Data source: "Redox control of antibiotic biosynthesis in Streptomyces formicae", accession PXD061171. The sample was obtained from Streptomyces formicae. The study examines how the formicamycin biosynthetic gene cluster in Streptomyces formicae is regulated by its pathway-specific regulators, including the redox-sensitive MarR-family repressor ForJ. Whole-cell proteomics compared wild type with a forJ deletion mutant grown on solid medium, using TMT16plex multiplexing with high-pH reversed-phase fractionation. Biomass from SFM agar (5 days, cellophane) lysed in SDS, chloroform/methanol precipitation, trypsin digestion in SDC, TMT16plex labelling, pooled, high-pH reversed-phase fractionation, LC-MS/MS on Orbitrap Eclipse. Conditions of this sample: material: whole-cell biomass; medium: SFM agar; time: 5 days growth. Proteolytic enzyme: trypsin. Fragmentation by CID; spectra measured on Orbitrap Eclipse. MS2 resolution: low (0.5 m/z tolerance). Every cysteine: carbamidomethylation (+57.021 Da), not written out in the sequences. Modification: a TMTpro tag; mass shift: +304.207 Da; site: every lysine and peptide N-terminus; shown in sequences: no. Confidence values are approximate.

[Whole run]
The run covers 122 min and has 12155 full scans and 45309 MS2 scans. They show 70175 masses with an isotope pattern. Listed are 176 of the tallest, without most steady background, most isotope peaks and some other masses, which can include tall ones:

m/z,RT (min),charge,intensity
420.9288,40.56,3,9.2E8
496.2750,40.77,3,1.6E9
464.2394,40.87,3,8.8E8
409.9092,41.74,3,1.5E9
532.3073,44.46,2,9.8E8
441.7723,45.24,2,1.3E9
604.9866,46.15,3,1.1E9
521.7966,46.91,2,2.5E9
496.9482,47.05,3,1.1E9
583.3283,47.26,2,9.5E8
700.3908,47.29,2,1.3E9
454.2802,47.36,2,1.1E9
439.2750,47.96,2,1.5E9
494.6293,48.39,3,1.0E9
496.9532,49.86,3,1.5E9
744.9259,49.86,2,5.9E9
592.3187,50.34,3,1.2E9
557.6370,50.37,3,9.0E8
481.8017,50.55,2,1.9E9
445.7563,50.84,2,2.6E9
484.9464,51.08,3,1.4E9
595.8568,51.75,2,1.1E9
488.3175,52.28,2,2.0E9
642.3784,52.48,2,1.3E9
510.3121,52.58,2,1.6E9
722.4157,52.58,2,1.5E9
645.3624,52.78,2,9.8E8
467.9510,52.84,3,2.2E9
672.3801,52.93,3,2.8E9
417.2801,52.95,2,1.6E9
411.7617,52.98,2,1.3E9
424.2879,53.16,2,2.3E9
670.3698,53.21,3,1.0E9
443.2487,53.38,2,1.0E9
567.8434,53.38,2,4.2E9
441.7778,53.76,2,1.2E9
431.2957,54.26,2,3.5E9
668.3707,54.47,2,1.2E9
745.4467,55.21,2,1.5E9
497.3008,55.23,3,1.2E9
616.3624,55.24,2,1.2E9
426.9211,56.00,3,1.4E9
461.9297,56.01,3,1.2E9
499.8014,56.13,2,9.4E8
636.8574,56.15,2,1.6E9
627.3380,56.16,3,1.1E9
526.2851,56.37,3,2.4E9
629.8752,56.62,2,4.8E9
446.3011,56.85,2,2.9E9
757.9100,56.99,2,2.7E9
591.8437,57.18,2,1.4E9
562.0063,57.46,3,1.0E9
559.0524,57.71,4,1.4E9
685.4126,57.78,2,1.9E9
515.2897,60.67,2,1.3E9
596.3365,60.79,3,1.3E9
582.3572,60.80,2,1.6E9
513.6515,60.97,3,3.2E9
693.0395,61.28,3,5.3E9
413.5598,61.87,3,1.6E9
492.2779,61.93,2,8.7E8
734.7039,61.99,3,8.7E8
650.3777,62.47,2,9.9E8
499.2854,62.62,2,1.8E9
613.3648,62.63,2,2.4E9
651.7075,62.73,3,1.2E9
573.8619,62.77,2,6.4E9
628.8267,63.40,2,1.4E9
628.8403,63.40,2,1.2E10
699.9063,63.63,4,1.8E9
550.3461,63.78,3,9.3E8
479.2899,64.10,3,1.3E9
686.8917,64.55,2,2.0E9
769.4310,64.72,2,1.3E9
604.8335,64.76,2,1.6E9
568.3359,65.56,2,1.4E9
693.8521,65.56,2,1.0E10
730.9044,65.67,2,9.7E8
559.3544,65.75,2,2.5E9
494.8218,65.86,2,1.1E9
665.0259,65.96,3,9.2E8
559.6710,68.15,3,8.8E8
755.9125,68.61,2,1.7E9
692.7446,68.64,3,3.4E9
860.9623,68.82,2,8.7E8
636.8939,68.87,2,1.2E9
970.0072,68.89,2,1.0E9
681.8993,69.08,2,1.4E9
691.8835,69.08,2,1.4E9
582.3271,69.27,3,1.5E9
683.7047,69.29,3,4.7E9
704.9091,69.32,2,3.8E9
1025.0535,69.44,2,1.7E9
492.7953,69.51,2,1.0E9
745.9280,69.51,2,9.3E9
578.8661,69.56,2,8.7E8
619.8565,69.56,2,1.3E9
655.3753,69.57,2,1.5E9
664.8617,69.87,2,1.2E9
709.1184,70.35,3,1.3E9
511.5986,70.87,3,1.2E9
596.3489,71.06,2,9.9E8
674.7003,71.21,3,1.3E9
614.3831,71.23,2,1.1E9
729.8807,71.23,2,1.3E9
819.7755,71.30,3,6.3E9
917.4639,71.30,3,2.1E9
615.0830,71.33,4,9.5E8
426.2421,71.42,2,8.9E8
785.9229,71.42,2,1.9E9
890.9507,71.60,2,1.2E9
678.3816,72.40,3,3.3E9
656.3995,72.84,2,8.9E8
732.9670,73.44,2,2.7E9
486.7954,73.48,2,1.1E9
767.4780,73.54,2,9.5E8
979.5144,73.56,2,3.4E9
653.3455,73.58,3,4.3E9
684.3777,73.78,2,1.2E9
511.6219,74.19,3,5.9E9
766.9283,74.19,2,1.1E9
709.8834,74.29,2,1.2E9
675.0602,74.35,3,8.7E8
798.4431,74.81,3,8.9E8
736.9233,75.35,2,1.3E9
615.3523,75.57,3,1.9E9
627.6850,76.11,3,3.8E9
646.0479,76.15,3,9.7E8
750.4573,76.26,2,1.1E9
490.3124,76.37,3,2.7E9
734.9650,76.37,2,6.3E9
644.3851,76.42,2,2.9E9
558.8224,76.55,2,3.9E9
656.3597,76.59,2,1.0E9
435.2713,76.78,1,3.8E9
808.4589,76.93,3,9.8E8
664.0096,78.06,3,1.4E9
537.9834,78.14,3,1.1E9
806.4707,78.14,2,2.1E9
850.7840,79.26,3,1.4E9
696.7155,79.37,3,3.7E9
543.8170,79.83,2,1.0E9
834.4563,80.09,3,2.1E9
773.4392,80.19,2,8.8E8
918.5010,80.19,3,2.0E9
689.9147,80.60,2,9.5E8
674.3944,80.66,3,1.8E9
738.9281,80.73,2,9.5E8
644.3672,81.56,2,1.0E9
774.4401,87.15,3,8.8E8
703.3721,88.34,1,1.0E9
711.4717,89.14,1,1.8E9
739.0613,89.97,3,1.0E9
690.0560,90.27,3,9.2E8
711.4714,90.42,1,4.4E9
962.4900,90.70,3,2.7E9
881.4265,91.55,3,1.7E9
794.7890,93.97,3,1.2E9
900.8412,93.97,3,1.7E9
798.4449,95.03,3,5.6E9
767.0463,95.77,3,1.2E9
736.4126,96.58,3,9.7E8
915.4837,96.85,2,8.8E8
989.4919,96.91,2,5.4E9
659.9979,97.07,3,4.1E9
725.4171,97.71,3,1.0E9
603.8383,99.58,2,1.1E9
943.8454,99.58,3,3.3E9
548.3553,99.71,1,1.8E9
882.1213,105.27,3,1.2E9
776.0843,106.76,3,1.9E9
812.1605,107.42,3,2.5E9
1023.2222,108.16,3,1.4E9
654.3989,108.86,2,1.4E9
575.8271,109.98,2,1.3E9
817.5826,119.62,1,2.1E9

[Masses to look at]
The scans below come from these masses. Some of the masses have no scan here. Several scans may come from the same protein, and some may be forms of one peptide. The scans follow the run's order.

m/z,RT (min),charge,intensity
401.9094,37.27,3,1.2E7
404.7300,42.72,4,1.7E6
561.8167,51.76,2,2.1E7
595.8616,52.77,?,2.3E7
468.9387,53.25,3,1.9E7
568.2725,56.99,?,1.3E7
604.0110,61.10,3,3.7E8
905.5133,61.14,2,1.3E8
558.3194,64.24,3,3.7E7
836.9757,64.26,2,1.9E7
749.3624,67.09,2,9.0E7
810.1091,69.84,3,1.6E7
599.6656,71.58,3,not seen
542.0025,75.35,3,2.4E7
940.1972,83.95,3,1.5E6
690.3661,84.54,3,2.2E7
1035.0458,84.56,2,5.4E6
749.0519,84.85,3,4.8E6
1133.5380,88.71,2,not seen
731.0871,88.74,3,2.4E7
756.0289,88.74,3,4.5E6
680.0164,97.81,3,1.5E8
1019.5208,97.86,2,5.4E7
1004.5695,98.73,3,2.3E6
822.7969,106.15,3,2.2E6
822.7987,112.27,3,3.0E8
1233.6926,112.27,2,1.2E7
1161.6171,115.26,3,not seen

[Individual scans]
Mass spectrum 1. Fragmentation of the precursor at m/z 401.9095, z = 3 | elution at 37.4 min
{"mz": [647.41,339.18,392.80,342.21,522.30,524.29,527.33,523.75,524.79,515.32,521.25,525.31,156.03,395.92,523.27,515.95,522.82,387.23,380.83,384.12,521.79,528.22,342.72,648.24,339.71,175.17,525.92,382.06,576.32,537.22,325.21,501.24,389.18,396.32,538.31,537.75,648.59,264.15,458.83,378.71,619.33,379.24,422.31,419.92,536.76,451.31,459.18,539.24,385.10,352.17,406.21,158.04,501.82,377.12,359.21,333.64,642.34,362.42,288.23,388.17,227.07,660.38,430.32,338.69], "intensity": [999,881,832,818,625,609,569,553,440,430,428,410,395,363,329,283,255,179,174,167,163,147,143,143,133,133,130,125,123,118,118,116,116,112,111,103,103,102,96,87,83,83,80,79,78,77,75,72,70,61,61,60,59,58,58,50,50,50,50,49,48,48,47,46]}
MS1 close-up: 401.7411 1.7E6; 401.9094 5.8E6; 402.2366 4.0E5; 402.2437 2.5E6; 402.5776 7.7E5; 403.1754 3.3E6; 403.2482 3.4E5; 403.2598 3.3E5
Annotation:
| m/z | ion |
|---|---|
| 175.17 | y(1) |
| 264.15 | y(5)^2 |
| 288.23 | y(2) |
| 339.18 | b(3)^2 |
| 342.21 | y(6)^2 |
| 359.21 | y(3) |
| 395.92 | precursor-H2O^3 |
| 406.21 | b(1) |
| 430.32 | y(4) |
| 458.83 | b(6)^2 |
| 515.32 | b(7)^2 |
| 521.25 | b(2) |
| 527.33 | y(5) |
| 528.22 | y(5)+i |
| 660.38 | b(3)-NH3 |
Best candidate: TDRPAALR - 0.99
Protein: Putative lipase/esterase (KY5_4260, A0A291QCH5)

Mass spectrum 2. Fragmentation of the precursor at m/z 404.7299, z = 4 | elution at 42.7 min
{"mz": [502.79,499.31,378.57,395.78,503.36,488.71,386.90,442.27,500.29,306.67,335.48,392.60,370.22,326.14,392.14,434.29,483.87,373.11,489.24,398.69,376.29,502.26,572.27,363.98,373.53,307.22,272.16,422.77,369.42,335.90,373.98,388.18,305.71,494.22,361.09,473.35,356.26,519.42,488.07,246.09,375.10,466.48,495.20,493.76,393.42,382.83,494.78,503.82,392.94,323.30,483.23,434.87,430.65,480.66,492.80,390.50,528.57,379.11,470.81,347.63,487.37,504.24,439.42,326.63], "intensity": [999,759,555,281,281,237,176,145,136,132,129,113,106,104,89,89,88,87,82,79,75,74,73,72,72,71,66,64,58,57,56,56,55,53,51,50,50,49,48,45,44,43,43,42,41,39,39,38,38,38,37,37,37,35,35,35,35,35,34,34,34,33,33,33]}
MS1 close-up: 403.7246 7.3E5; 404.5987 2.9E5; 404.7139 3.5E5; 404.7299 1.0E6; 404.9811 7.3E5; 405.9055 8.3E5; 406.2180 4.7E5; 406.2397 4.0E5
Annotation:
| m/z | ion |
|---|---|
| 272.16 | y(2) |
| 306.67 | y(6)^2 |
| 370.22 | b(4)^2 |
| 376.29 | b(1) |
| 434.29 | b(5)^2 |
| 442.27 | y(4) |
| 473.35 | b(2) |
| 499.31 | y(5) |
| 500.29 | y(5)+i |
| 502.79 | b(6)^2 |
Best candidate: APHEQHIGGLPR - 0.99
Protein: Protein-L-isoaspartate O-methyltransferase (KY5_2812c, A0A291Q7R4)

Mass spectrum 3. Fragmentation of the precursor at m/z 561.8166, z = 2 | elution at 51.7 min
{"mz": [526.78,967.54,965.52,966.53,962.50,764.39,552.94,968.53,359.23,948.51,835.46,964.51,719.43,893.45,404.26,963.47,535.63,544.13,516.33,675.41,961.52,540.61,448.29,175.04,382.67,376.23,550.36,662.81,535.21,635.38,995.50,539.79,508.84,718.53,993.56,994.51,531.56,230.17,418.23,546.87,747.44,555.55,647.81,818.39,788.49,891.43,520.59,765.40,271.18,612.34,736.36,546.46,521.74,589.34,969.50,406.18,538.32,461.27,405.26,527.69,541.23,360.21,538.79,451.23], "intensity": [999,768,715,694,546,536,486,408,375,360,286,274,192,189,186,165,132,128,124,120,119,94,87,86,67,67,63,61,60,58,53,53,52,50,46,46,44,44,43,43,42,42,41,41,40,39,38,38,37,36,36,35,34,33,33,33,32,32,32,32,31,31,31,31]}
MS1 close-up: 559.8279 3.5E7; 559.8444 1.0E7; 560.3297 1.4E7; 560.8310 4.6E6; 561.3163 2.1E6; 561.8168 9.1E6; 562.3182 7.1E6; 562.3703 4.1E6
Annotation:
| m/z | ion |
|---|---|
| 175.04 | y(1) |
| 359.23 | y(3) |
| 376.23 | a(1) |
| 404.26 | b(1) |
| 405.26 | b(1)+i |
| 541.23 | y(5)-H2O |
| 552.94 | precursor-H2O^2 |
| 635.38 | b(3) |
| 719.43 | y(6) |
| 736.36 | a(4) |
| 764.39 | b(4) |
| 765.40 | b(4)+i |
| 835.46 | b(5) |
| 948.51 | b(6) |
Best candidate: VCAEALR - 0.90
Protein: Transcriptional regulator, TetR family (KY5_4157, A0A291QCJ8)

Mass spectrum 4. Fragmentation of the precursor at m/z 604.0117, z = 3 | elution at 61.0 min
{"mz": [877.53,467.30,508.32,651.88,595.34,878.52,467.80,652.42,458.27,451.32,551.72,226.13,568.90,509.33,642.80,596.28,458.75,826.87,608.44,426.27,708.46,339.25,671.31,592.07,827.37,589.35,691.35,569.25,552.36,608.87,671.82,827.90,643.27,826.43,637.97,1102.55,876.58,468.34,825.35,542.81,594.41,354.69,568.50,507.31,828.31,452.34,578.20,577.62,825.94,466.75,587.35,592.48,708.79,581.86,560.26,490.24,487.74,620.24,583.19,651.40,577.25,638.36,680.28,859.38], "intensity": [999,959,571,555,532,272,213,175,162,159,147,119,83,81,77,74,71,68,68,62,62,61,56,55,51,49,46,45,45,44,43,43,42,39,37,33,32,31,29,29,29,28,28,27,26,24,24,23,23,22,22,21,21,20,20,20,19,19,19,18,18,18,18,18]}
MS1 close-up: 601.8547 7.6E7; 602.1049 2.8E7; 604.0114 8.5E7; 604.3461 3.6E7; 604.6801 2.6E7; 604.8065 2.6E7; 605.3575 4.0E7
Annotation:
| m/z | ion |
|---|---|
| 226.13 | y(1)^2 |
| 354.69 | y(4)^2 |
| 451.32 | y(1) |
| 452.34 | y(1)+i |
| 458.27 | y(6)-H2O^2 |
| 467.30 | y(6)^2 |
| 508.32 | y(2) |
| 509.33 | y(2)+i |
| 542.81 | b(8)-H2O^2 |
| 560.26 | y(8)^2 |
| 595.34 | y(3) |
| 596.28 | y(3)+i |
| 608.44 | b(9)^2 |
| 651.88 | b(10)^2 |
| 691.35 | b(4) |
| 708.46 | y(4) |
| 877.53 | b(6) |
| 878.52 | b(6)+i |
| 1102.55 | b(8) |
Best candidate: SLDAGEPQLSGK - 0.99
Protein: Nucleotide-binding protein KY5_4764c (KY5_4764c, A0A291QDT6)

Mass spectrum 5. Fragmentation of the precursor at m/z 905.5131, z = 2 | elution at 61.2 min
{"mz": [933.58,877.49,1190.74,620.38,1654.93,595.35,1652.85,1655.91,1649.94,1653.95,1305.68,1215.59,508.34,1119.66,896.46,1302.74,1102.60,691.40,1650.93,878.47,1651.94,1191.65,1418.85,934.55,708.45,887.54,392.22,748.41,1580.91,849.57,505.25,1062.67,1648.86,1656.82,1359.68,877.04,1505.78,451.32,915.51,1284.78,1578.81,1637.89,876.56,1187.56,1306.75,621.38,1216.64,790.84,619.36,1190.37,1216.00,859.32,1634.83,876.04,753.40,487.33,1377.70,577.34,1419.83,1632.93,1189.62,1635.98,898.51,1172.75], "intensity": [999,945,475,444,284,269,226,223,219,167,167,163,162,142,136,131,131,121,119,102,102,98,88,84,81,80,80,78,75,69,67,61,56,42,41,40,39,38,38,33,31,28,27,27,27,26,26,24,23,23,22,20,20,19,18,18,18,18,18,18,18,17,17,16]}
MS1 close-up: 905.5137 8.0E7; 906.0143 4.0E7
Same neutral mass as scan 4, at another charge and at about the same time. Recurring here: scan 4's b(4), b(6), b(8), y(1), y(2), y(3) and y(4).
Annotation:
| m/z | ion |
|---|---|
| 392.22 | b(1) |
| 451.32 | y(1) |
| 487.33 | b(2)-H2O |
| 505.25 | b(2) |
| 508.34 | y(2) |
| 577.34 | y(3)-H2O |
| 595.35 | y(3) |
| 620.38 | b(3) |
| 621.38 | b(3)+i |
| 691.40 | b(4) |
| 708.45 | y(4) |
| 748.41 | b(5) |
| 849.57 | a(6) |
| 877.49 | b(6) |
| 878.47 | b(6)+i |
| 896.46 | precursor-H2O^2 |
| 915.51 | y(6)-H2O |
| 933.58 | y(6) |
| 934.55 | y(6)+i |
| 1062.67 | y(7) |
| 1102.60 | b(8) |
| 1119.66 | y(8) |
| 1172.75 | y(9)-H2O |
| 1190.74 | y(9) |
| 1191.65 | y(9)+i |
| 1215.59 | b(9) |
| 1284.78 | b(10)-H2O |
| 1302.74 | b(10) |
| 1305.68 | y(10) |
| 1306.75 | y(10)+i |
| 1359.68 | b(11) |
| 1418.85 | y(11) |
| 1419.83 | y(11)+i |
Best candidate: SLDAGEPQLSGK - 0.99
Protein: Nucleotide-binding protein KY5_4764c (KY5_4764c, A0A291QDT6)

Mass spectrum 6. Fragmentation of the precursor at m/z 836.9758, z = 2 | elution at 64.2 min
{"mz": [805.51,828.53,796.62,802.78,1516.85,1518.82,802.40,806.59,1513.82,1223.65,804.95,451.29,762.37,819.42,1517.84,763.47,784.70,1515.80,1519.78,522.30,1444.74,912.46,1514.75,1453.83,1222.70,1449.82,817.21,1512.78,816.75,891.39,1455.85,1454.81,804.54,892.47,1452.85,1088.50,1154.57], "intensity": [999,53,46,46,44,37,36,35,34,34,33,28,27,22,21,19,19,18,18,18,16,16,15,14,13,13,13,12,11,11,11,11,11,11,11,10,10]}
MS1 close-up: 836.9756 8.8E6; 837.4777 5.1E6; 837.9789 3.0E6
Annotation:
| m/z | ion |
|---|---|
| 451.29 | y(1) |
| 762.37 | b(4) |
Best candidate: SQLEEM[+15.9949]LAK - 0.90
Protein: ATP-dependent Clp protease proteolytic subunit (clpP, A0A291Q7T0)

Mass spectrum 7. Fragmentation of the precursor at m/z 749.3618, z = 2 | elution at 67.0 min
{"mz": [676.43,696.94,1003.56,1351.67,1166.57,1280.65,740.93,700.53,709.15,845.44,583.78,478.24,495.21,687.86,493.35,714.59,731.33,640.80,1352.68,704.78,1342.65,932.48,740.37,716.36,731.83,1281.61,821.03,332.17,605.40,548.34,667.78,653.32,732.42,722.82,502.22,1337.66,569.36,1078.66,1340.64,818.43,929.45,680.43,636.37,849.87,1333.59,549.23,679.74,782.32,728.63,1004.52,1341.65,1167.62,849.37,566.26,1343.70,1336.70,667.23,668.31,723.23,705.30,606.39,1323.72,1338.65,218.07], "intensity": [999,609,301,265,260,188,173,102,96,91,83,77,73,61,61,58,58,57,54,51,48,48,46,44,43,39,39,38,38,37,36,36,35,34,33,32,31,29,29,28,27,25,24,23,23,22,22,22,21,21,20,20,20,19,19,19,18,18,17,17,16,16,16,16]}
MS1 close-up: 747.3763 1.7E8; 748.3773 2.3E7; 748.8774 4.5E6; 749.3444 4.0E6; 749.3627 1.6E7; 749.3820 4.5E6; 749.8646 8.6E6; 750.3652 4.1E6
Annotation:
| m/z | ion |
|---|---|
| 218.07 | y(2) |
| 332.17 | y(3) |
| 478.24 | y(4)-NH3 |
| 495.21 | y(4) |
| 548.34 | y(5)-H2O |
| 569.36 | b(2) |
| 653.32 | y(6) |
| 716.36 | b(3) |
| 740.37 | precursor-H2O^2 |
| 782.32 | y(7) |
| 845.44 | b(4) |
| 929.45 | y(8) |
| 932.48 | b(5) |
| 1003.56 | b(6) |
| 1004.52 | b(6)+i |
| 1166.57 | b(7) |
| 1167.62 | b(7)+i |
| 1280.65 | b(8) |
| 1281.61 | b(8)+i |
| 1333.59 | b(9)-H2O |
| 1351.67 | b(9) |
| 1352.68 | b(9)+i |
Best candidate: TYFESAYNAQ - 0.99
Protein: Acyl carrier protein (KY5_7991, A0A291QMS7)

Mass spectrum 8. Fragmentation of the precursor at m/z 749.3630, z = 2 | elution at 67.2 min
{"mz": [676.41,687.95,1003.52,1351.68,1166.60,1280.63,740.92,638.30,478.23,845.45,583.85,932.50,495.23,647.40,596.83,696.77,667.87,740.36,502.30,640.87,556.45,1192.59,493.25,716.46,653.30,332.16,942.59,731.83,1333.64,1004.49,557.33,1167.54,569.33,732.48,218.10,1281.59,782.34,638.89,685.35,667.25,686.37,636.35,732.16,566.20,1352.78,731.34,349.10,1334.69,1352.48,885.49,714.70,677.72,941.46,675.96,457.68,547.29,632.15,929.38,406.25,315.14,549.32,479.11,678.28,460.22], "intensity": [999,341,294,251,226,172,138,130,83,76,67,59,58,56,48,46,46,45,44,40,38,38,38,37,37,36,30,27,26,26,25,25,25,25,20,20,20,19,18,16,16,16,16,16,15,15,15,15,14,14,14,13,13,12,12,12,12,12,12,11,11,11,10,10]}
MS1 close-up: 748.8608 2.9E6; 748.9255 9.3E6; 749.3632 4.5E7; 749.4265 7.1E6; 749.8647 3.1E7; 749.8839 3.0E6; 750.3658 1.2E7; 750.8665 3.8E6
Same precursor as scan 7 and at about the same time. Shared peaks include that scan's b(7), b(8), b(9), y(2), y(3), y(4), y(6) and y(7).
Annotation:
| m/z | ion |
|---|---|
| 218.10 | y(2) |
| 332.16 | y(3) |
| 478.23 | y(4)-NH3 |
| 479.11 | y(4)-NH3+i |
| 495.23 | y(4) |
| 569.33 | b(2) |
| 653.30 | y(6) |
| 716.46 | b(3) |
| 740.36 | precursor-H2O^2 |
| 782.34 | y(7) |
| 845.45 | b(4) |
| 932.50 | b(5) |
| 1003.52 | b(6) |
| 1004.49 | b(6)+i |
| 1166.60 | b(7) |
| 1167.54 | b(7)+i |
| 1280.63 | b(8) |
| 1281.59 | b(8)+i |
| 1333.64 | b(9)-H2O |
| 1351.68 | b(9) |
Best candidate: TYFESAYNAQ - 0.99
Protein: Acyl carrier protein (KY5_7991, A0A291QMS7)

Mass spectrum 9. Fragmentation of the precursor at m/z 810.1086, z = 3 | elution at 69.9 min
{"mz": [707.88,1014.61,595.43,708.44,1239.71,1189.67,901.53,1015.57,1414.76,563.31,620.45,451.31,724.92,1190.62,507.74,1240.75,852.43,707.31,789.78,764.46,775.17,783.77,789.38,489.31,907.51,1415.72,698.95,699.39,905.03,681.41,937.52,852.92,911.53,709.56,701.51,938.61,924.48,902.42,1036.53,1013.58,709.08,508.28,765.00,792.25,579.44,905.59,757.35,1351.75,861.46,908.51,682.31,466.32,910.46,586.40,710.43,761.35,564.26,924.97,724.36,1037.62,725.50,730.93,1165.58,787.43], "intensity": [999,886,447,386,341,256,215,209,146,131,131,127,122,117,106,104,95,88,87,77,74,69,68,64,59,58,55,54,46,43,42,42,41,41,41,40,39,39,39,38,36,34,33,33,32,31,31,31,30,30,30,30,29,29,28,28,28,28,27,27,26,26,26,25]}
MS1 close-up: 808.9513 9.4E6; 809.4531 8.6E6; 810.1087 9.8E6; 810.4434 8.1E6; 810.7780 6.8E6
Annotation:
| m/z | ion |
|---|---|
| 451.31 | b(6)^2 |
| 466.32 | y(4) |
| 489.31 | b(2) |
| 507.74 | b(7)^2 |
| 563.31 | y(5) |
| 564.26 | y(5)+i |
| 586.40 | b(3) |
| 595.43 | y(12)^2 |
| 620.45 | y(6) |
| 701.51 | b(4) |
| 707.31 | y(7) |
| 707.88 | y(14)^2 |
| 764.46 | y(15)^2 |
| 852.43 | b(14)-H2O^2 |
| 861.46 | b(14)^2 |
| 901.53 | b(6) |
| 902.42 | b(6)+i |
| 905.03 | b(15)^2 |
| 907.51 | y(9) |
| 908.51 | y(9)+i |
| 1014.61 | b(7) |
| 1015.57 | b(7)+i |
| 1189.67 | y(12) |
| 1190.62 | y(12)+i |
| 1239.71 | b(9) |
| 1240.75 | b(9)+i |
| 1414.76 | y(14) |
| 1415.72 | y(14)+i |
Best candidate: ALPDAELPQPGQTVSGPPPPR - 0.99
Protein: Ribonuclease D (KY5_6199c, A0A291QI67)

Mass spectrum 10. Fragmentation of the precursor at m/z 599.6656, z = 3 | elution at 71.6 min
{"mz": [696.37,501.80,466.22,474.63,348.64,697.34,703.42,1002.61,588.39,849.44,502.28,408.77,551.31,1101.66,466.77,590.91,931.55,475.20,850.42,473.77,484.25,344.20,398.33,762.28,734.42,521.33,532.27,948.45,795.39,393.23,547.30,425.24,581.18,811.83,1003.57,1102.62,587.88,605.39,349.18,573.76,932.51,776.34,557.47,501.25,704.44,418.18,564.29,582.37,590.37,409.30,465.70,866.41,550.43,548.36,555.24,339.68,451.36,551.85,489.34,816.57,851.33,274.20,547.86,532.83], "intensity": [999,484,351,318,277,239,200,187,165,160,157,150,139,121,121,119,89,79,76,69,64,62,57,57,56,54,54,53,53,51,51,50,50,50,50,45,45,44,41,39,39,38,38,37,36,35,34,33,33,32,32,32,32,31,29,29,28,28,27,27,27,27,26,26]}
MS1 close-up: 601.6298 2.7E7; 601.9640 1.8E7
Annotation:
| m/z | ion |
|---|---|
| 348.64 | y(6)^2 |
| 408.77 | b(5)^2 |
| 466.22 | y(4)-H2O or b(6)^2 |
| 484.25 | y(4) |
| 489.34 | b(2) |
| 501.80 | b(7)^2 |
| 547.86 | y(10)^2 |
| 551.31 | b(8)^2 |
| 588.39 | b(3) |
| 590.91 | b(9)-H2O^2 |
| 605.39 | y(11)^2 |
| 696.37 | y(6) |
| 697.34 | y(6)+i |
| 703.42 | b(4) |
| 704.44 | b(4)+i |
| 795.39 | y(7) |
| 816.57 | b(5) |
| 849.44 | y(8)-NH3 |
| 850.42 | y(8)-NH3+i |
| 866.41 | y(8) |
| 931.55 | b(6) |
| 932.51 | b(6)+i |
| 1002.61 | b(7) |
| 1003.57 | b(7)+i |
| 1101.66 | b(8) |
| 1102.62 | b(8)+i |
Best candidate: LAVDLDAVPDTAHR - 0.99
Protein: Putative export associated protein (KY5_1895c, A0A291Q601)

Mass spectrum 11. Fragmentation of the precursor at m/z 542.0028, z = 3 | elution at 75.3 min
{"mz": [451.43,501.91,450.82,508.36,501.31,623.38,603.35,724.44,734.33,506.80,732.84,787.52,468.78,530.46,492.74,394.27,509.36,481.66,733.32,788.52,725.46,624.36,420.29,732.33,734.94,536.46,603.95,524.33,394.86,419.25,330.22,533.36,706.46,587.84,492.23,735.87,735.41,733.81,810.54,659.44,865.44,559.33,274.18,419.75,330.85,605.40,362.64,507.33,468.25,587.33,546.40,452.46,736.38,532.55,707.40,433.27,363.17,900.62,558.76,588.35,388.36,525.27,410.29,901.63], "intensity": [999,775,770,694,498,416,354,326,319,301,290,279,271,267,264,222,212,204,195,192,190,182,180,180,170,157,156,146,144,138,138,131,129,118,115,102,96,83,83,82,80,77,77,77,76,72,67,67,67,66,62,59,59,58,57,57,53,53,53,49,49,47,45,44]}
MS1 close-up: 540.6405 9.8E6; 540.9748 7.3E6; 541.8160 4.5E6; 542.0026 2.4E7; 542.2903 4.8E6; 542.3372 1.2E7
Annotation:
| m/z | ion |
|---|---|
| 394.27 | b(5)^2 |
| 410.29 | y(5)-H2O^2 |
| 419.25 | y(5)^2 |
| 450.82 | b(6)^2 |
| 451.43 | y(1) |
| 452.46 | y(1)+i |
| 501.31 | b(7)^2 |
| 508.36 | y(2) |
| 509.36 | y(2)+i |
| 546.40 | b(3) |
| 558.76 | b(8)^2 |
| 587.84 | b(9)^2 |
| 605.40 | y(3)-H2O |
| 623.38 | y(3) |
| 624.36 | y(3)+i |
| 659.44 | b(4) |
| 706.46 | y(4)-H2O |
| 724.44 | y(4) |
| 725.46 | y(4)+i |
| 787.52 | b(5) |
| 900.62 | b(6) |
Best candidate: GLALQITDGK - 0.99
Protein: ABC transporter integral membrane protein (KY5_6927, A0A291QKH0)

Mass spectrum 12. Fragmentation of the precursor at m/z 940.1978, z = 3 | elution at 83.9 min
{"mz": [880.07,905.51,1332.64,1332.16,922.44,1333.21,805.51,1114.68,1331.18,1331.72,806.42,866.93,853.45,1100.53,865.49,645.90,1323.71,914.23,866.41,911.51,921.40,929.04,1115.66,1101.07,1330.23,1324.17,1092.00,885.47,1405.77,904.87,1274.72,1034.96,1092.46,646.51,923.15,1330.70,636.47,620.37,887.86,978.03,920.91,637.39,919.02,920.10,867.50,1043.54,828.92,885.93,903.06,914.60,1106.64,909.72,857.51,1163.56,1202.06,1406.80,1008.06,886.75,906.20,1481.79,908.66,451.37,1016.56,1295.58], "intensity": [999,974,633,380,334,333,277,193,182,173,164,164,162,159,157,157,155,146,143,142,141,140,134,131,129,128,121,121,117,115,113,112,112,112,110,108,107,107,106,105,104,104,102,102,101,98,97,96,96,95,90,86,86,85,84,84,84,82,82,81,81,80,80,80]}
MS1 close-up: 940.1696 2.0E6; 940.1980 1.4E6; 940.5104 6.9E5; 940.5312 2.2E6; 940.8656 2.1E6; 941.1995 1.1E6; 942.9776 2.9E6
Annotation:
| m/z | ion |
|---|---|
| 620.37 | b(3) |
| 645.90 | y(9)^2 |
| 805.51 | b(5) |
| 806.42 | b(5)+i |
| 853.45 | y(12)^2 |
| 857.51 | b(13)^2 |
| 885.47 | b(6)-NH3 |
| 1008.06 | y(15)^2 |
| 1016.56 | y(6)-H2O |
| 1100.53 | y(17)^2 |
| 1114.68 | b(8) |
| 1115.66 | b(8)+i |
| 1405.77 | y(10) |
| 1406.80 | y(10)+i |
Best candidate: TVN[+0.9840]GQPLVWLDNAATTQKPR - 0.30
Protein: cysteine desulfurase (KY5_2745, A0A291Q8G7), if the peptide is right

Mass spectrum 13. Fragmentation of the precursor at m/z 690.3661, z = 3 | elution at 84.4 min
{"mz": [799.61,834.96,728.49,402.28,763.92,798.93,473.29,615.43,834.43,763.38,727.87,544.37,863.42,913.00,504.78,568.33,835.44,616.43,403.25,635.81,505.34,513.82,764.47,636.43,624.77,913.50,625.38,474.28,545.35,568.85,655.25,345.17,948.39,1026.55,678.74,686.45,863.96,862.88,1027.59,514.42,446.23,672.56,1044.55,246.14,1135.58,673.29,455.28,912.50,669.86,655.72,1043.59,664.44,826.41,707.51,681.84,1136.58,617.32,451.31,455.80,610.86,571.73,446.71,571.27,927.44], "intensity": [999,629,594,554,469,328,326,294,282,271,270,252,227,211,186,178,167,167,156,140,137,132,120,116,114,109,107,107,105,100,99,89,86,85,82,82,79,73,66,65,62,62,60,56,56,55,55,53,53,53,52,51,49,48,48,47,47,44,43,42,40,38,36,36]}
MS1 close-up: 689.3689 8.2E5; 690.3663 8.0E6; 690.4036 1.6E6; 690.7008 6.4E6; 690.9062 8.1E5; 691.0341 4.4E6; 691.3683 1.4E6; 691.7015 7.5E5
Annotation:
| m/z | ion |
|---|---|
| 246.14 | y(2) |
| 345.17 | y(3) |
| 402.28 | y(4) |
| 403.25 | y(4)+i |
| 455.28 | y(5)-H2O |
| 455.80 | y(10)-H2O^2 |
| 473.29 | y(5) |
| 474.28 | y(5)+i |
| 544.37 | y(6) |
| 545.35 | y(6)+i |
| 615.43 | y(7) |
| 635.81 | b(9)^2 |
| 686.45 | y(8) |
| 707.51 | b(4)-H2O |
| 727.87 | b(11)^2 |
| 763.38 | b(12)^2 |
| 798.93 | b(13)^2 |
| 799.61 | y(9) |
| 826.41 | b(5) |
| 834.43 | b(14)^2 |
| 863.42 | b(15)^2 |
| 912.50 | b(16)^2 |
| 927.44 | b(6) |
| 948.39 | b(17)^2 |
| 1026.55 | b(7) |
| 1027.59 | b(7)+i |
| 1043.59 | y(11) |
Best candidate: GYEATTVDEIAAAAGVAR - 0.99
Protein: TetR family transcriptional regulator (J4032_13405, A0ABY3WNN9)

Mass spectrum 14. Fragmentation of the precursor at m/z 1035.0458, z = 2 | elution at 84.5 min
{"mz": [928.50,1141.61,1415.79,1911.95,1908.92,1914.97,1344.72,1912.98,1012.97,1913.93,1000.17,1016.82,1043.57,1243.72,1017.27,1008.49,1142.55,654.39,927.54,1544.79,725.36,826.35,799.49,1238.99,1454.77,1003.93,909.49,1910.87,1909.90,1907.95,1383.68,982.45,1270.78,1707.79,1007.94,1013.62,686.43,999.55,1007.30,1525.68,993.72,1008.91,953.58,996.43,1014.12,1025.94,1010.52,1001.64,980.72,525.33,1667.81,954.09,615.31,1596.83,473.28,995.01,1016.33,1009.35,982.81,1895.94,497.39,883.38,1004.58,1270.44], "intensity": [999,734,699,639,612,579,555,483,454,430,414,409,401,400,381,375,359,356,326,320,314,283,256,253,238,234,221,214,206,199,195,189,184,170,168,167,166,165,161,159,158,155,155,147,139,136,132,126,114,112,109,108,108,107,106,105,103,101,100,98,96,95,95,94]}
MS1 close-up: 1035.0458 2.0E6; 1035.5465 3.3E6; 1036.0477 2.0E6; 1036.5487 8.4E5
Same neutral mass as scan 13, in a different charge state and at about the same time. Recurring here: that scan's b(5), b(6), y(5), y(7), y(8), y(9) and y(11).
Annotation:
| m/z | ion |
|---|---|
| 473.28 | y(5) |
| 497.39 | a(2) |
| 525.33 | b(2) |
| 615.31 | y(7) |
| 654.39 | b(3) |
| 686.43 | y(8) |
| 725.36 | b(4) |
| 799.49 | y(9) |
| 826.35 | b(5) |
| 909.49 | b(6)-H2O |
| 927.54 | b(6) |
| 928.50 | y(10) |
| 1008.49 | b(7)-H2O |
| 1025.94 | precursor-H2O^2 |
| 1043.57 | y(11) |
| 1141.61 | b(8) |
| 1243.72 | y(13) |
| 1344.72 | y(14) |
| 1383.68 | b(10) |
| 1415.79 | y(15) |
| 1454.77 | b(11) |
| 1525.68 | b(12) |
| 1544.79 | y(16) |
| 1596.83 | b(13) |
| 1667.81 | b(14) |
| 1707.79 | y(17) |
Best candidate: GYEATTVDEIAAAAGVAR - 0.99
Protein: TetR family transcriptional regulator (J4032_13405, A0ABY3WNN9)

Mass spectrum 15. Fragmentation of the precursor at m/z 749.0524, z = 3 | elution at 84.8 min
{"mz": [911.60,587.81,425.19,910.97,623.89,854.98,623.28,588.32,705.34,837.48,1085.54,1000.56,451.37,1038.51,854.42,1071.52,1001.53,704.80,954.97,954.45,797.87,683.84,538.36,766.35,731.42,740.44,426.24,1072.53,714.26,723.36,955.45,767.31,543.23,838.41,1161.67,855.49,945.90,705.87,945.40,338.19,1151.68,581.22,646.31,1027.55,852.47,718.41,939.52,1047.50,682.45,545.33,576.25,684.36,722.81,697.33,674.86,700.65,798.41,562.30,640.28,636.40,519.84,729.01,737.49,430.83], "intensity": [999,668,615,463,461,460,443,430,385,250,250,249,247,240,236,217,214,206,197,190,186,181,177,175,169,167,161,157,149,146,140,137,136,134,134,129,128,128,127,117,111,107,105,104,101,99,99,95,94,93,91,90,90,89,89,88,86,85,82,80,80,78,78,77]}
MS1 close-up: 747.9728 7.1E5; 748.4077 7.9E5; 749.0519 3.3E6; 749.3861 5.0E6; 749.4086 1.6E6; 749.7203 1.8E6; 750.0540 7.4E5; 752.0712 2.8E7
Annotation:
| m/z | ion |
|---|---|
| 338.19 | y(2) |
| 425.19 | y(3) |
| 426.24 | y(3)+i |
| 430.83 | b(6)^2 |
| 538.36 | y(4) |
| 562.30 | b(3) |
| 587.81 | b(9)^2 |
| 623.28 | b(10)^2 |
| 705.34 | b(11)^2 |
| 731.42 | b(12)-H2O^2 |
| 740.44 | b(12)^2 |
| 766.35 | y(6) |
| 797.87 | b(13)^2 |
| 837.48 | y(7) |
| 838.41 | y(7)+i |
| 854.42 | b(14)^2 |
| 910.97 | b(15)^2 |
| 954.97 | b(16)^2 |
| 1000.56 | y(8) |
| 1071.52 | y(9) |
| 1072.53 | y(9)+i |
| 1085.54 | b(8)-H2O |
Best candidate: DAAGQIDQAAYADLLSYR - 0.90
Protein: cysteine desulfurase (KY5_2745, A0A291Q8G7)

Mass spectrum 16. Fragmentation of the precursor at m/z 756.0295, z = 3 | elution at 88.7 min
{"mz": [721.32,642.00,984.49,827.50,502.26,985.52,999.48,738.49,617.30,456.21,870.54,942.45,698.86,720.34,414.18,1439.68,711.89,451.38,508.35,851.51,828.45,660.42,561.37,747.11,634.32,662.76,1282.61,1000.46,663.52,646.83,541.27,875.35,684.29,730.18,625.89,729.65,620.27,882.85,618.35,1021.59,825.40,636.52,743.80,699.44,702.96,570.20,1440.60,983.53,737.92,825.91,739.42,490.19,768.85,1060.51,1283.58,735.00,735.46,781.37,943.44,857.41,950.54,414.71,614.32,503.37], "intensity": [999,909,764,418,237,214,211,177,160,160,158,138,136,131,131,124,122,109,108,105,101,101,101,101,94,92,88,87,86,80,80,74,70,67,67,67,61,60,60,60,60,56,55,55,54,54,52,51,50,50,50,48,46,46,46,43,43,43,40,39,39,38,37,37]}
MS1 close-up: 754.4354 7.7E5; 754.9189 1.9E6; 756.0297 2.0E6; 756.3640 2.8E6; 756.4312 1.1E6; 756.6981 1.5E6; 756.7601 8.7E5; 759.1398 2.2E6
Annotation:
| m/z | ion |
|---|---|
| 414.18 | y(7)^2 |
| 502.26 | y(4) |
| 503.37 | y(4)+i |
| 617.30 | y(5) |
| 618.35 | y(5)+i |
| 634.32 | b(7)^2 |
| 642.00 | y(11)^2 |
| 662.76 | b(8)^2 |
| 684.29 | b(3) |
| 698.86 | y(12)^2 |
| 720.34 | b(9)^2 |
| 768.85 | b(10)^2 |
| 825.40 | b(11)^2 |
| 827.50 | y(7) |
| 828.45 | y(7)+i |
| 870.54 | b(4) |
| 882.85 | b(12)^2 |
| 942.45 | y(8) |
| 943.44 | y(8)+i |
| 984.49 | b(5) |
| 985.52 | b(5)+i |
| 999.48 | y(9) |
| 1000.46 | y(9)+i |
| 1282.61 | y(11) |
| 1283.58 | y(11)+i |
| 1439.68 | b(9) |
| 1440.60 | b(9)+i |
Best candidate: YDTWNPWGDPIDPTER - 0.99
Protein: Acyl carrier protein (KY5_7991, A0A291QMS7)

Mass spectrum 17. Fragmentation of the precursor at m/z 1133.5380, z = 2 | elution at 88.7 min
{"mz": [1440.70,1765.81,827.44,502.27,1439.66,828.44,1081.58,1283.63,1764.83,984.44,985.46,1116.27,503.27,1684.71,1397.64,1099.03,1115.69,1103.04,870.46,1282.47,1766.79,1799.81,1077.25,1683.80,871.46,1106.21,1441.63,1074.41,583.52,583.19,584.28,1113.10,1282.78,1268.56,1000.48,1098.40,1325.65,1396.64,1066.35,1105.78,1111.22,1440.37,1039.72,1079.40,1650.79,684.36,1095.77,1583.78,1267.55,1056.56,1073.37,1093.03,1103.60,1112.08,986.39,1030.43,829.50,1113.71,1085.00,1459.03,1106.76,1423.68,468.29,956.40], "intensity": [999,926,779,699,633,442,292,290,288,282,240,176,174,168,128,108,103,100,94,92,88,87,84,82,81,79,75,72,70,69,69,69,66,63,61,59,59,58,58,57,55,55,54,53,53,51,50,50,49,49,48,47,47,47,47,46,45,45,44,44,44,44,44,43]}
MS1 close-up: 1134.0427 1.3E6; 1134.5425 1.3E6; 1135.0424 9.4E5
The same neutral mass as scan 16, in a different charge state and at about the same time. Recurring here: scan 16's b(3), b(4), b(5), b(9), y(4), y(7) and y(11).
Annotation:
| m/z | ion |
|---|---|
| 468.29 | b(1) |
| 502.27 | y(4) |
| 503.27 | y(4)+i |
| 583.19 | b(2) |
| 684.36 | b(3) |
| 827.44 | y(7) |
| 828.44 | y(7)+i |
| 870.46 | b(4) |
| 956.40 | a(5) |
| 984.44 | b(5) |
| 1081.58 | b(6) |
| 1267.55 | b(7) |
| 1282.47 | y(11) |
| 1396.64 | y(12) |
| 1439.66 | b(9) |
| 1683.80 | y(14) |
| 1764.83 | b(12) |
Best candidate: YDTWNPWGDPIDPTER - 0.99
Protein: Acyl carrier protein (KY5_7991, A0A291QMS7)

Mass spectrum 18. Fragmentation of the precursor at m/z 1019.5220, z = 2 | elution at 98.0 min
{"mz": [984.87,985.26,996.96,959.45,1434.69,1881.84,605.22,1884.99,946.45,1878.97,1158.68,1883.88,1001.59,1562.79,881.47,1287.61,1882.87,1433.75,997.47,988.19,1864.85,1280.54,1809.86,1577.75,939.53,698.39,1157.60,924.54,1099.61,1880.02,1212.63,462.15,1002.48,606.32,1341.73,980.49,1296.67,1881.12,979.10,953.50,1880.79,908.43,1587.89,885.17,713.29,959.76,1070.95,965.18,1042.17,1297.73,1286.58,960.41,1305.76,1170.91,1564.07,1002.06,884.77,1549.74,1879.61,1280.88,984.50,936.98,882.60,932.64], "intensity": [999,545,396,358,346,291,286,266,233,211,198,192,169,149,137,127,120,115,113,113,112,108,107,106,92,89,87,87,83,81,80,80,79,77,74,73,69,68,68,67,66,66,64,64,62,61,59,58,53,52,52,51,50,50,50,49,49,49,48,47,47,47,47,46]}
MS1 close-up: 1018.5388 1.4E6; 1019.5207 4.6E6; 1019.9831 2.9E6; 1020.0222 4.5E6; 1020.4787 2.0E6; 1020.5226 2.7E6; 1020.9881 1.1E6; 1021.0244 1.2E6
Annotation:
| m/z | ion |
|---|---|
| 605.22 | b(3) |
| 606.32 | b(3)+i |
| 698.39 | y(5) |
| 881.47 | b(5) |
| 882.60 | b(5)+i |
| 939.53 | y(7) |
| 1099.61 | b(7) |
| 1157.60 | y(9) |
| 1212.63 | b(8) |
| 1286.58 | y(10) |
| 1433.75 | y(11) |
Best candidate: GQDFEFALQFVNYR - 0.90
Protein: Nucleotide-binding protein KY5_4764c (KY5_4764c, A0A291QDT6)

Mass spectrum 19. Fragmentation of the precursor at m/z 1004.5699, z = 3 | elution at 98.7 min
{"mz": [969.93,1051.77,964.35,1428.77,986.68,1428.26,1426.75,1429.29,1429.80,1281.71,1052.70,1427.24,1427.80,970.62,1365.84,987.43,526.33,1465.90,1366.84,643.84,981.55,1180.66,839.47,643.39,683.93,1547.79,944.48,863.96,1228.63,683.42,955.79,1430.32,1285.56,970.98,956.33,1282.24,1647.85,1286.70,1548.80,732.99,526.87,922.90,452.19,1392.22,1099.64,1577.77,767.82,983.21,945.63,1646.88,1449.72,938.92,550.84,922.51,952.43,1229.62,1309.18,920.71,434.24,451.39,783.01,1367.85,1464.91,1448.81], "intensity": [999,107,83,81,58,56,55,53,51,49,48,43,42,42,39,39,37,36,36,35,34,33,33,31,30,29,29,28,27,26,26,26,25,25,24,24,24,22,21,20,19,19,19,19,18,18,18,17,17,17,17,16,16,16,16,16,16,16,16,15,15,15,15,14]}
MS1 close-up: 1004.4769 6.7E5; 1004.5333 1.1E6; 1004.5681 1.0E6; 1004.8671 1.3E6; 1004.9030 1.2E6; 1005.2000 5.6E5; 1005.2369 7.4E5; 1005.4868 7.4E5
Annotation:
| m/z | ion |
|---|---|
| 526.33 | y(4)^2 |
| 683.42 | y(7)^2 |
| 839.47 | b(4) |
| 863.96 | y(10)^2 |
| 986.68 | b(5) |
| 1051.77 | y(4) |
| 1052.70 | y(4)+i |
| 1099.64 | b(6) |
| 1180.66 | y(5) |
| 1228.63 | b(7) |
| 1229.62 | b(7)+i |
| 1285.56 | b(8) |
| 1286.70 | b(8)+i |
| 1365.84 | y(7) |
| 1366.84 | y(7)+i |
| 1547.79 | b(10) |
| 1548.80 | b(10)+i |
| 1646.88 | b(11) |
Best candidate: EIYEFLEGYVVGQEPAKK - 0.99
Protein: ATP-dependent Clp protease ATP-binding subunit ClpX (clpX, A0A291Q880)

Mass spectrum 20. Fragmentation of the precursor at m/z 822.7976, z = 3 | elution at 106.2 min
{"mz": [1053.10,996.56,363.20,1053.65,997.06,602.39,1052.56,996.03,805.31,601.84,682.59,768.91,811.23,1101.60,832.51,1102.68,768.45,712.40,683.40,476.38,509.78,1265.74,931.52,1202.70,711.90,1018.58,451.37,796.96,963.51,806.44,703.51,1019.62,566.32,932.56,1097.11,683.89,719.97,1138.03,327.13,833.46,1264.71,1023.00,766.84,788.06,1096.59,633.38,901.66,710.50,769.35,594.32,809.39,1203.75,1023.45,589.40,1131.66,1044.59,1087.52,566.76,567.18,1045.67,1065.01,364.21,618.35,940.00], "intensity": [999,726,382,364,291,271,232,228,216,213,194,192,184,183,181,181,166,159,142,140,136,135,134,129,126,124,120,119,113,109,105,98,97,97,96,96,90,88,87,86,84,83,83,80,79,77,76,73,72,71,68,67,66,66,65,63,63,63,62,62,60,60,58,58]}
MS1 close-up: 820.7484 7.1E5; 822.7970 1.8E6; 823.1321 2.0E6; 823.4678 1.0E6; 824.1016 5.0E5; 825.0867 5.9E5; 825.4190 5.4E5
Annotation:
| m/z | ion |
|---|---|
| 363.20 | y(3) |
| 364.21 | y(3)+i |
| 476.38 | y(4) |
| 589.40 | y(5) |
| 703.51 | b(4) |
| 711.90 | b(11)^2 |
| 768.91 | b(12)^2 |
| 832.51 | y(7) or b(5) |
| 931.52 | y(8) |
| 932.56 | y(8)+i |
| 940.00 | b(15)^2 |
| 996.03 | b(16)^2 |
| 1018.58 | b(7) |
| 1019.62 | b(7)+i |
| 1044.59 | y(9) |
| 1053.10 | b(17)^2 |
| 1096.59 | b(18)^2 |
| 1101.60 | y(10) |
| 1131.66 | b(8) |
| 1202.70 | b(9) |
| 1203.75 | b(9)+i |
| 1264.71 | y(11) |
Best candidate: ILTAEDALAYGLVDQIISTR - 0.90
Protein: ATP-dependent Clp protease proteolytic subunit (clpP, A0A291Q7T0)

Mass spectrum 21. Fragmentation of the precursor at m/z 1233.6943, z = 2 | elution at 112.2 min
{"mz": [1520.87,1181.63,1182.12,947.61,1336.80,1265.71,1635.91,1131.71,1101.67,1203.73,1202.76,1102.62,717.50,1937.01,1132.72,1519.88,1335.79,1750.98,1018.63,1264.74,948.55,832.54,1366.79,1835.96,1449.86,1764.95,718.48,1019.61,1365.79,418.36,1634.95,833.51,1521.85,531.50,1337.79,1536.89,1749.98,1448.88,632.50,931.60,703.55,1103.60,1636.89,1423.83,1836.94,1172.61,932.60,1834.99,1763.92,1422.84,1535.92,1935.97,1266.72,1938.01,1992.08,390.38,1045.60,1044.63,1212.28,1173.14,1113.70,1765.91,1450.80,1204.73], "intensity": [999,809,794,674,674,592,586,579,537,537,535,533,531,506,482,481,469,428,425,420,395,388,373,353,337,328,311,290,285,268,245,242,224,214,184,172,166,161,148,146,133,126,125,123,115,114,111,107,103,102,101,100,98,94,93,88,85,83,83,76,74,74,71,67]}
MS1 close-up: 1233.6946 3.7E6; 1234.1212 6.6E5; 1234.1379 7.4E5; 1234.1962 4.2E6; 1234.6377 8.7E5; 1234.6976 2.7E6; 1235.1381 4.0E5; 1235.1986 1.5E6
The same neutral mass as scan 20, at another charge, but 6 min later. Shared peaks include that scan's b(4), b(7), b(8), b(9), y(8), y(9), y(10) and y(11).
Annotation:
| m/z | ion |
|---|---|
| 390.38 | a(1) |
| 418.36 | b(1) |
| 531.50 | b(2) |
| 632.50 | b(3) |
| 703.55 | b(4) |
| 717.50 | y(6) |
| 718.48 | y(6)+i |
| 832.54 | y(7) or b(5) |
| 931.60 | y(8) |
| 932.60 | y(8)+i |
| 947.61 | b(6) |
| 948.55 | b(6)+i |
| 1018.63 | b(7) |
| 1019.61 | b(7)+i |
| 1044.63 | y(9) |
| 1101.67 | y(10) |
| 1113.70 | b(8)-H2O |
| 1131.71 | b(8) |
| 1132.72 | b(8)+i |
| 1202.76 | b(9) |
| 1264.74 | y(11) |
| 1335.79 | y(12) |
| 1365.79 | b(10) |
| 1422.84 | b(11) |
| 1448.88 | y(13) |
| 1519.88 | y(14) |
| 1535.92 | b(12) |
| 1634.95 | y(15) or b(13) |
| 1749.98 | b(14) |
| 1763.92 | y(16) |
| 1834.99 | y(17) |
| 1935.97 | y(18) |
Best candidate: ILTAEDALAYGLVDQIISTR - 0.99
Protein: ATP-dependent Clp protease proteolytic subunit (clpP, A0A291Q7T0)

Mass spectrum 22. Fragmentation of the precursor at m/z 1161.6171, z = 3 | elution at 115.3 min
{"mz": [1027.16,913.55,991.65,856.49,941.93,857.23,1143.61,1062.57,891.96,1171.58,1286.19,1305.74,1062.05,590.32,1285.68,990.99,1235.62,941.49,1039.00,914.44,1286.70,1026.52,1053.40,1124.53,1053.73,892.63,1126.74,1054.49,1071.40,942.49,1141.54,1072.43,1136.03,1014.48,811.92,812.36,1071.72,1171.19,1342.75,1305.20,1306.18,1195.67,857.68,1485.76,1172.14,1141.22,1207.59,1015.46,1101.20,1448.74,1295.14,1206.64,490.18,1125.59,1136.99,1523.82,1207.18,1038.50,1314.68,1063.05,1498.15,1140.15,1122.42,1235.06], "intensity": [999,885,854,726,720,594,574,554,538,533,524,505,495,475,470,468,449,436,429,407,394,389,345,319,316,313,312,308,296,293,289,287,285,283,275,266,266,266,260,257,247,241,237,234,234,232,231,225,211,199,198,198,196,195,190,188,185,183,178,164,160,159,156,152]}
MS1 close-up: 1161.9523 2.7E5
Annotation:
| m/z | ion |
|---|---|
| 490.18 | y(4) |
| 590.32 | b(3) |
| 856.49 | y(8) |
| 913.55 | y(9) |
| 914.44 | y(9)+i |
| 941.93 | b(16)^2 |
| 990.99 | b(17)^2 |
| 1014.48 | y(10) |
| 1015.46 | y(10)+i |
| 1026.52 | b(18)^2 |
| 1062.57 | b(19)^2 |
| 1071.40 | y(11) |
| 1126.74 | b(20)-H2O^2 |
| 1136.03 | b(20)^2 |
| 1171.58 | b(21)^2 |
| 1195.67 | y(13)-H2O |
| 1206.64 | b(22)^2 |
| 1235.06 | b(23)^2 or y(26)-H2O^2 |
| 1286.19 | b(24)^2 |
| 1305.20 | b(25)-H2O^2 |
| 1314.68 | b(25)^2 |
| 1342.75 | y(14)-H2O |
| 1485.76 | y(16)-NH3 |
Best candidate: DGIPPVIADEESLAAVVAAFAAGTGPVAVDAER - 0.60
Protein: Ribonuclease D (KY5_6199c, A0A291QI67), if the peptide is right

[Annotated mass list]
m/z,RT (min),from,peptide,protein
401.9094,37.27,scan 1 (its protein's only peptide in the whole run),TDRPAALR,Putative lipase/esterase (A0A291QCH5) (rests on one peptide)
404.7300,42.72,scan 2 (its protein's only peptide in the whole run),APHEQHIGGLPR,Protein-L-isoaspartate O-methyltransferase (A0A291Q7R4) (rests on one peptide)
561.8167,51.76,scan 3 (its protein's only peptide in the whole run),VCAEALR,"Transcriptional regulator, TetR family (A0A291QCJ8) (rests on one peptide)"
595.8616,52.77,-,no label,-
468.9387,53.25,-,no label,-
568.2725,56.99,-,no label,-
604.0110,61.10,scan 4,SLDAGEPQLSGK,Nucleotide-binding protein KY5_4764c (A0A291QDT6)
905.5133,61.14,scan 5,SLDAGEPQLSGK,Nucleotide-binding protein KY5_4764c (A0A291QDT6)
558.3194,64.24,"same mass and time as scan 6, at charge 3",SQLEEM[+15.9949]LAK,clpP
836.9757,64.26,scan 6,SQLEEM[+15.9949]LAK,clpP
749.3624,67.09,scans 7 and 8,TYFESAYNAQ,Acyl carrier protein (A0A291QMS7)
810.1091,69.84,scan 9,ALPDAELPQPGQTVSGPPPPR,Ribonuclease D (A0A291QI67)
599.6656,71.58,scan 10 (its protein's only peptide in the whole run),LAVDLDAVPDTAHR,Putative export associated protein (A0A291Q601) (rests on one peptide)
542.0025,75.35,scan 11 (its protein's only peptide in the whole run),GLALQITDGK,ABC transporter integral membrane protein (A0A291QKH0) (rests on one peptide)
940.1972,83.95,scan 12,TVN[+0.9840]GQPLVWLDNAATTQKPR (only a guess),"cysteine desulfurase (A0A291Q8G7), if the peptide is right"
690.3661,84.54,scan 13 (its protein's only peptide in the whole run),GYEATTVDEIAAAAGVAR,TetR family transcriptional regulator (A0ABY3WNN9) (rests on one peptide)
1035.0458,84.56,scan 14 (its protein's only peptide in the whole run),GYEATTVDEIAAAAGVAR,TetR family transcriptional regulator (A0ABY3WNN9) (rests on one peptide)
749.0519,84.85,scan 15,DAAGQIDQAAYADLLSYR,cysteine desulfurase (A0A291Q8G7)
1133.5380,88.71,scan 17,YDTWNPWGDPIDPTER,Acyl carrier protein (A0A291QMS7)
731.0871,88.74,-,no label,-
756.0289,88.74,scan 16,YDTWNPWGDPIDPTER,Acyl carrier protein (A0A291QMS7)
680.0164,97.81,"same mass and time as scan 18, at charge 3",GQDFEFALQFVNYR,Nucleotide-binding protein KY5_4764c (A0A291QDT6)
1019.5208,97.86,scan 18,GQDFEFALQFVNYR,Nucleotide-binding protein KY5_4764c (A0A291QDT6)
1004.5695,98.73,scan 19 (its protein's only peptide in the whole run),EIYEFLEGYVVGQEPAKK,clpX (rests on one peptide)
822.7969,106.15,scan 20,ILTAEDALAYGLVDQIISTR,clpP
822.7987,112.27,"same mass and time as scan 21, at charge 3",ILTAEDALAYGLVDQIISTR,clpP
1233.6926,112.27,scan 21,ILTAEDALAYGLVDQIISTR,clpP
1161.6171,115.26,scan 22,DGIPPVIADEESLAAVVAAFAAGTGPVAVDAER (uncertain),"Ribonuclease D (A0A291QI67), if the peptide is right"

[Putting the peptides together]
- Scans 4, 5 and 18: 2 peptides of Nucleotide-binding protein KY5_4764c (KY5_4764c, A0A291QDT6). These scans cover residues 78-89 and 149-162 of its 162 residues.
- Scans 6, 20 and 21: 2 peptides of ATP-dependent Clp protease proteolytic subunit (clpP, A0A291Q7T0). These scans cover residues 181-189 and 207-226 of its 234 residues.
- Scans 7, 8, 16 and 17: 2 peptides of Acyl carrier protein (KY5_7991, A0A291QMS7). These scans cover residues 102-117 and 228-237 of its 286 residues.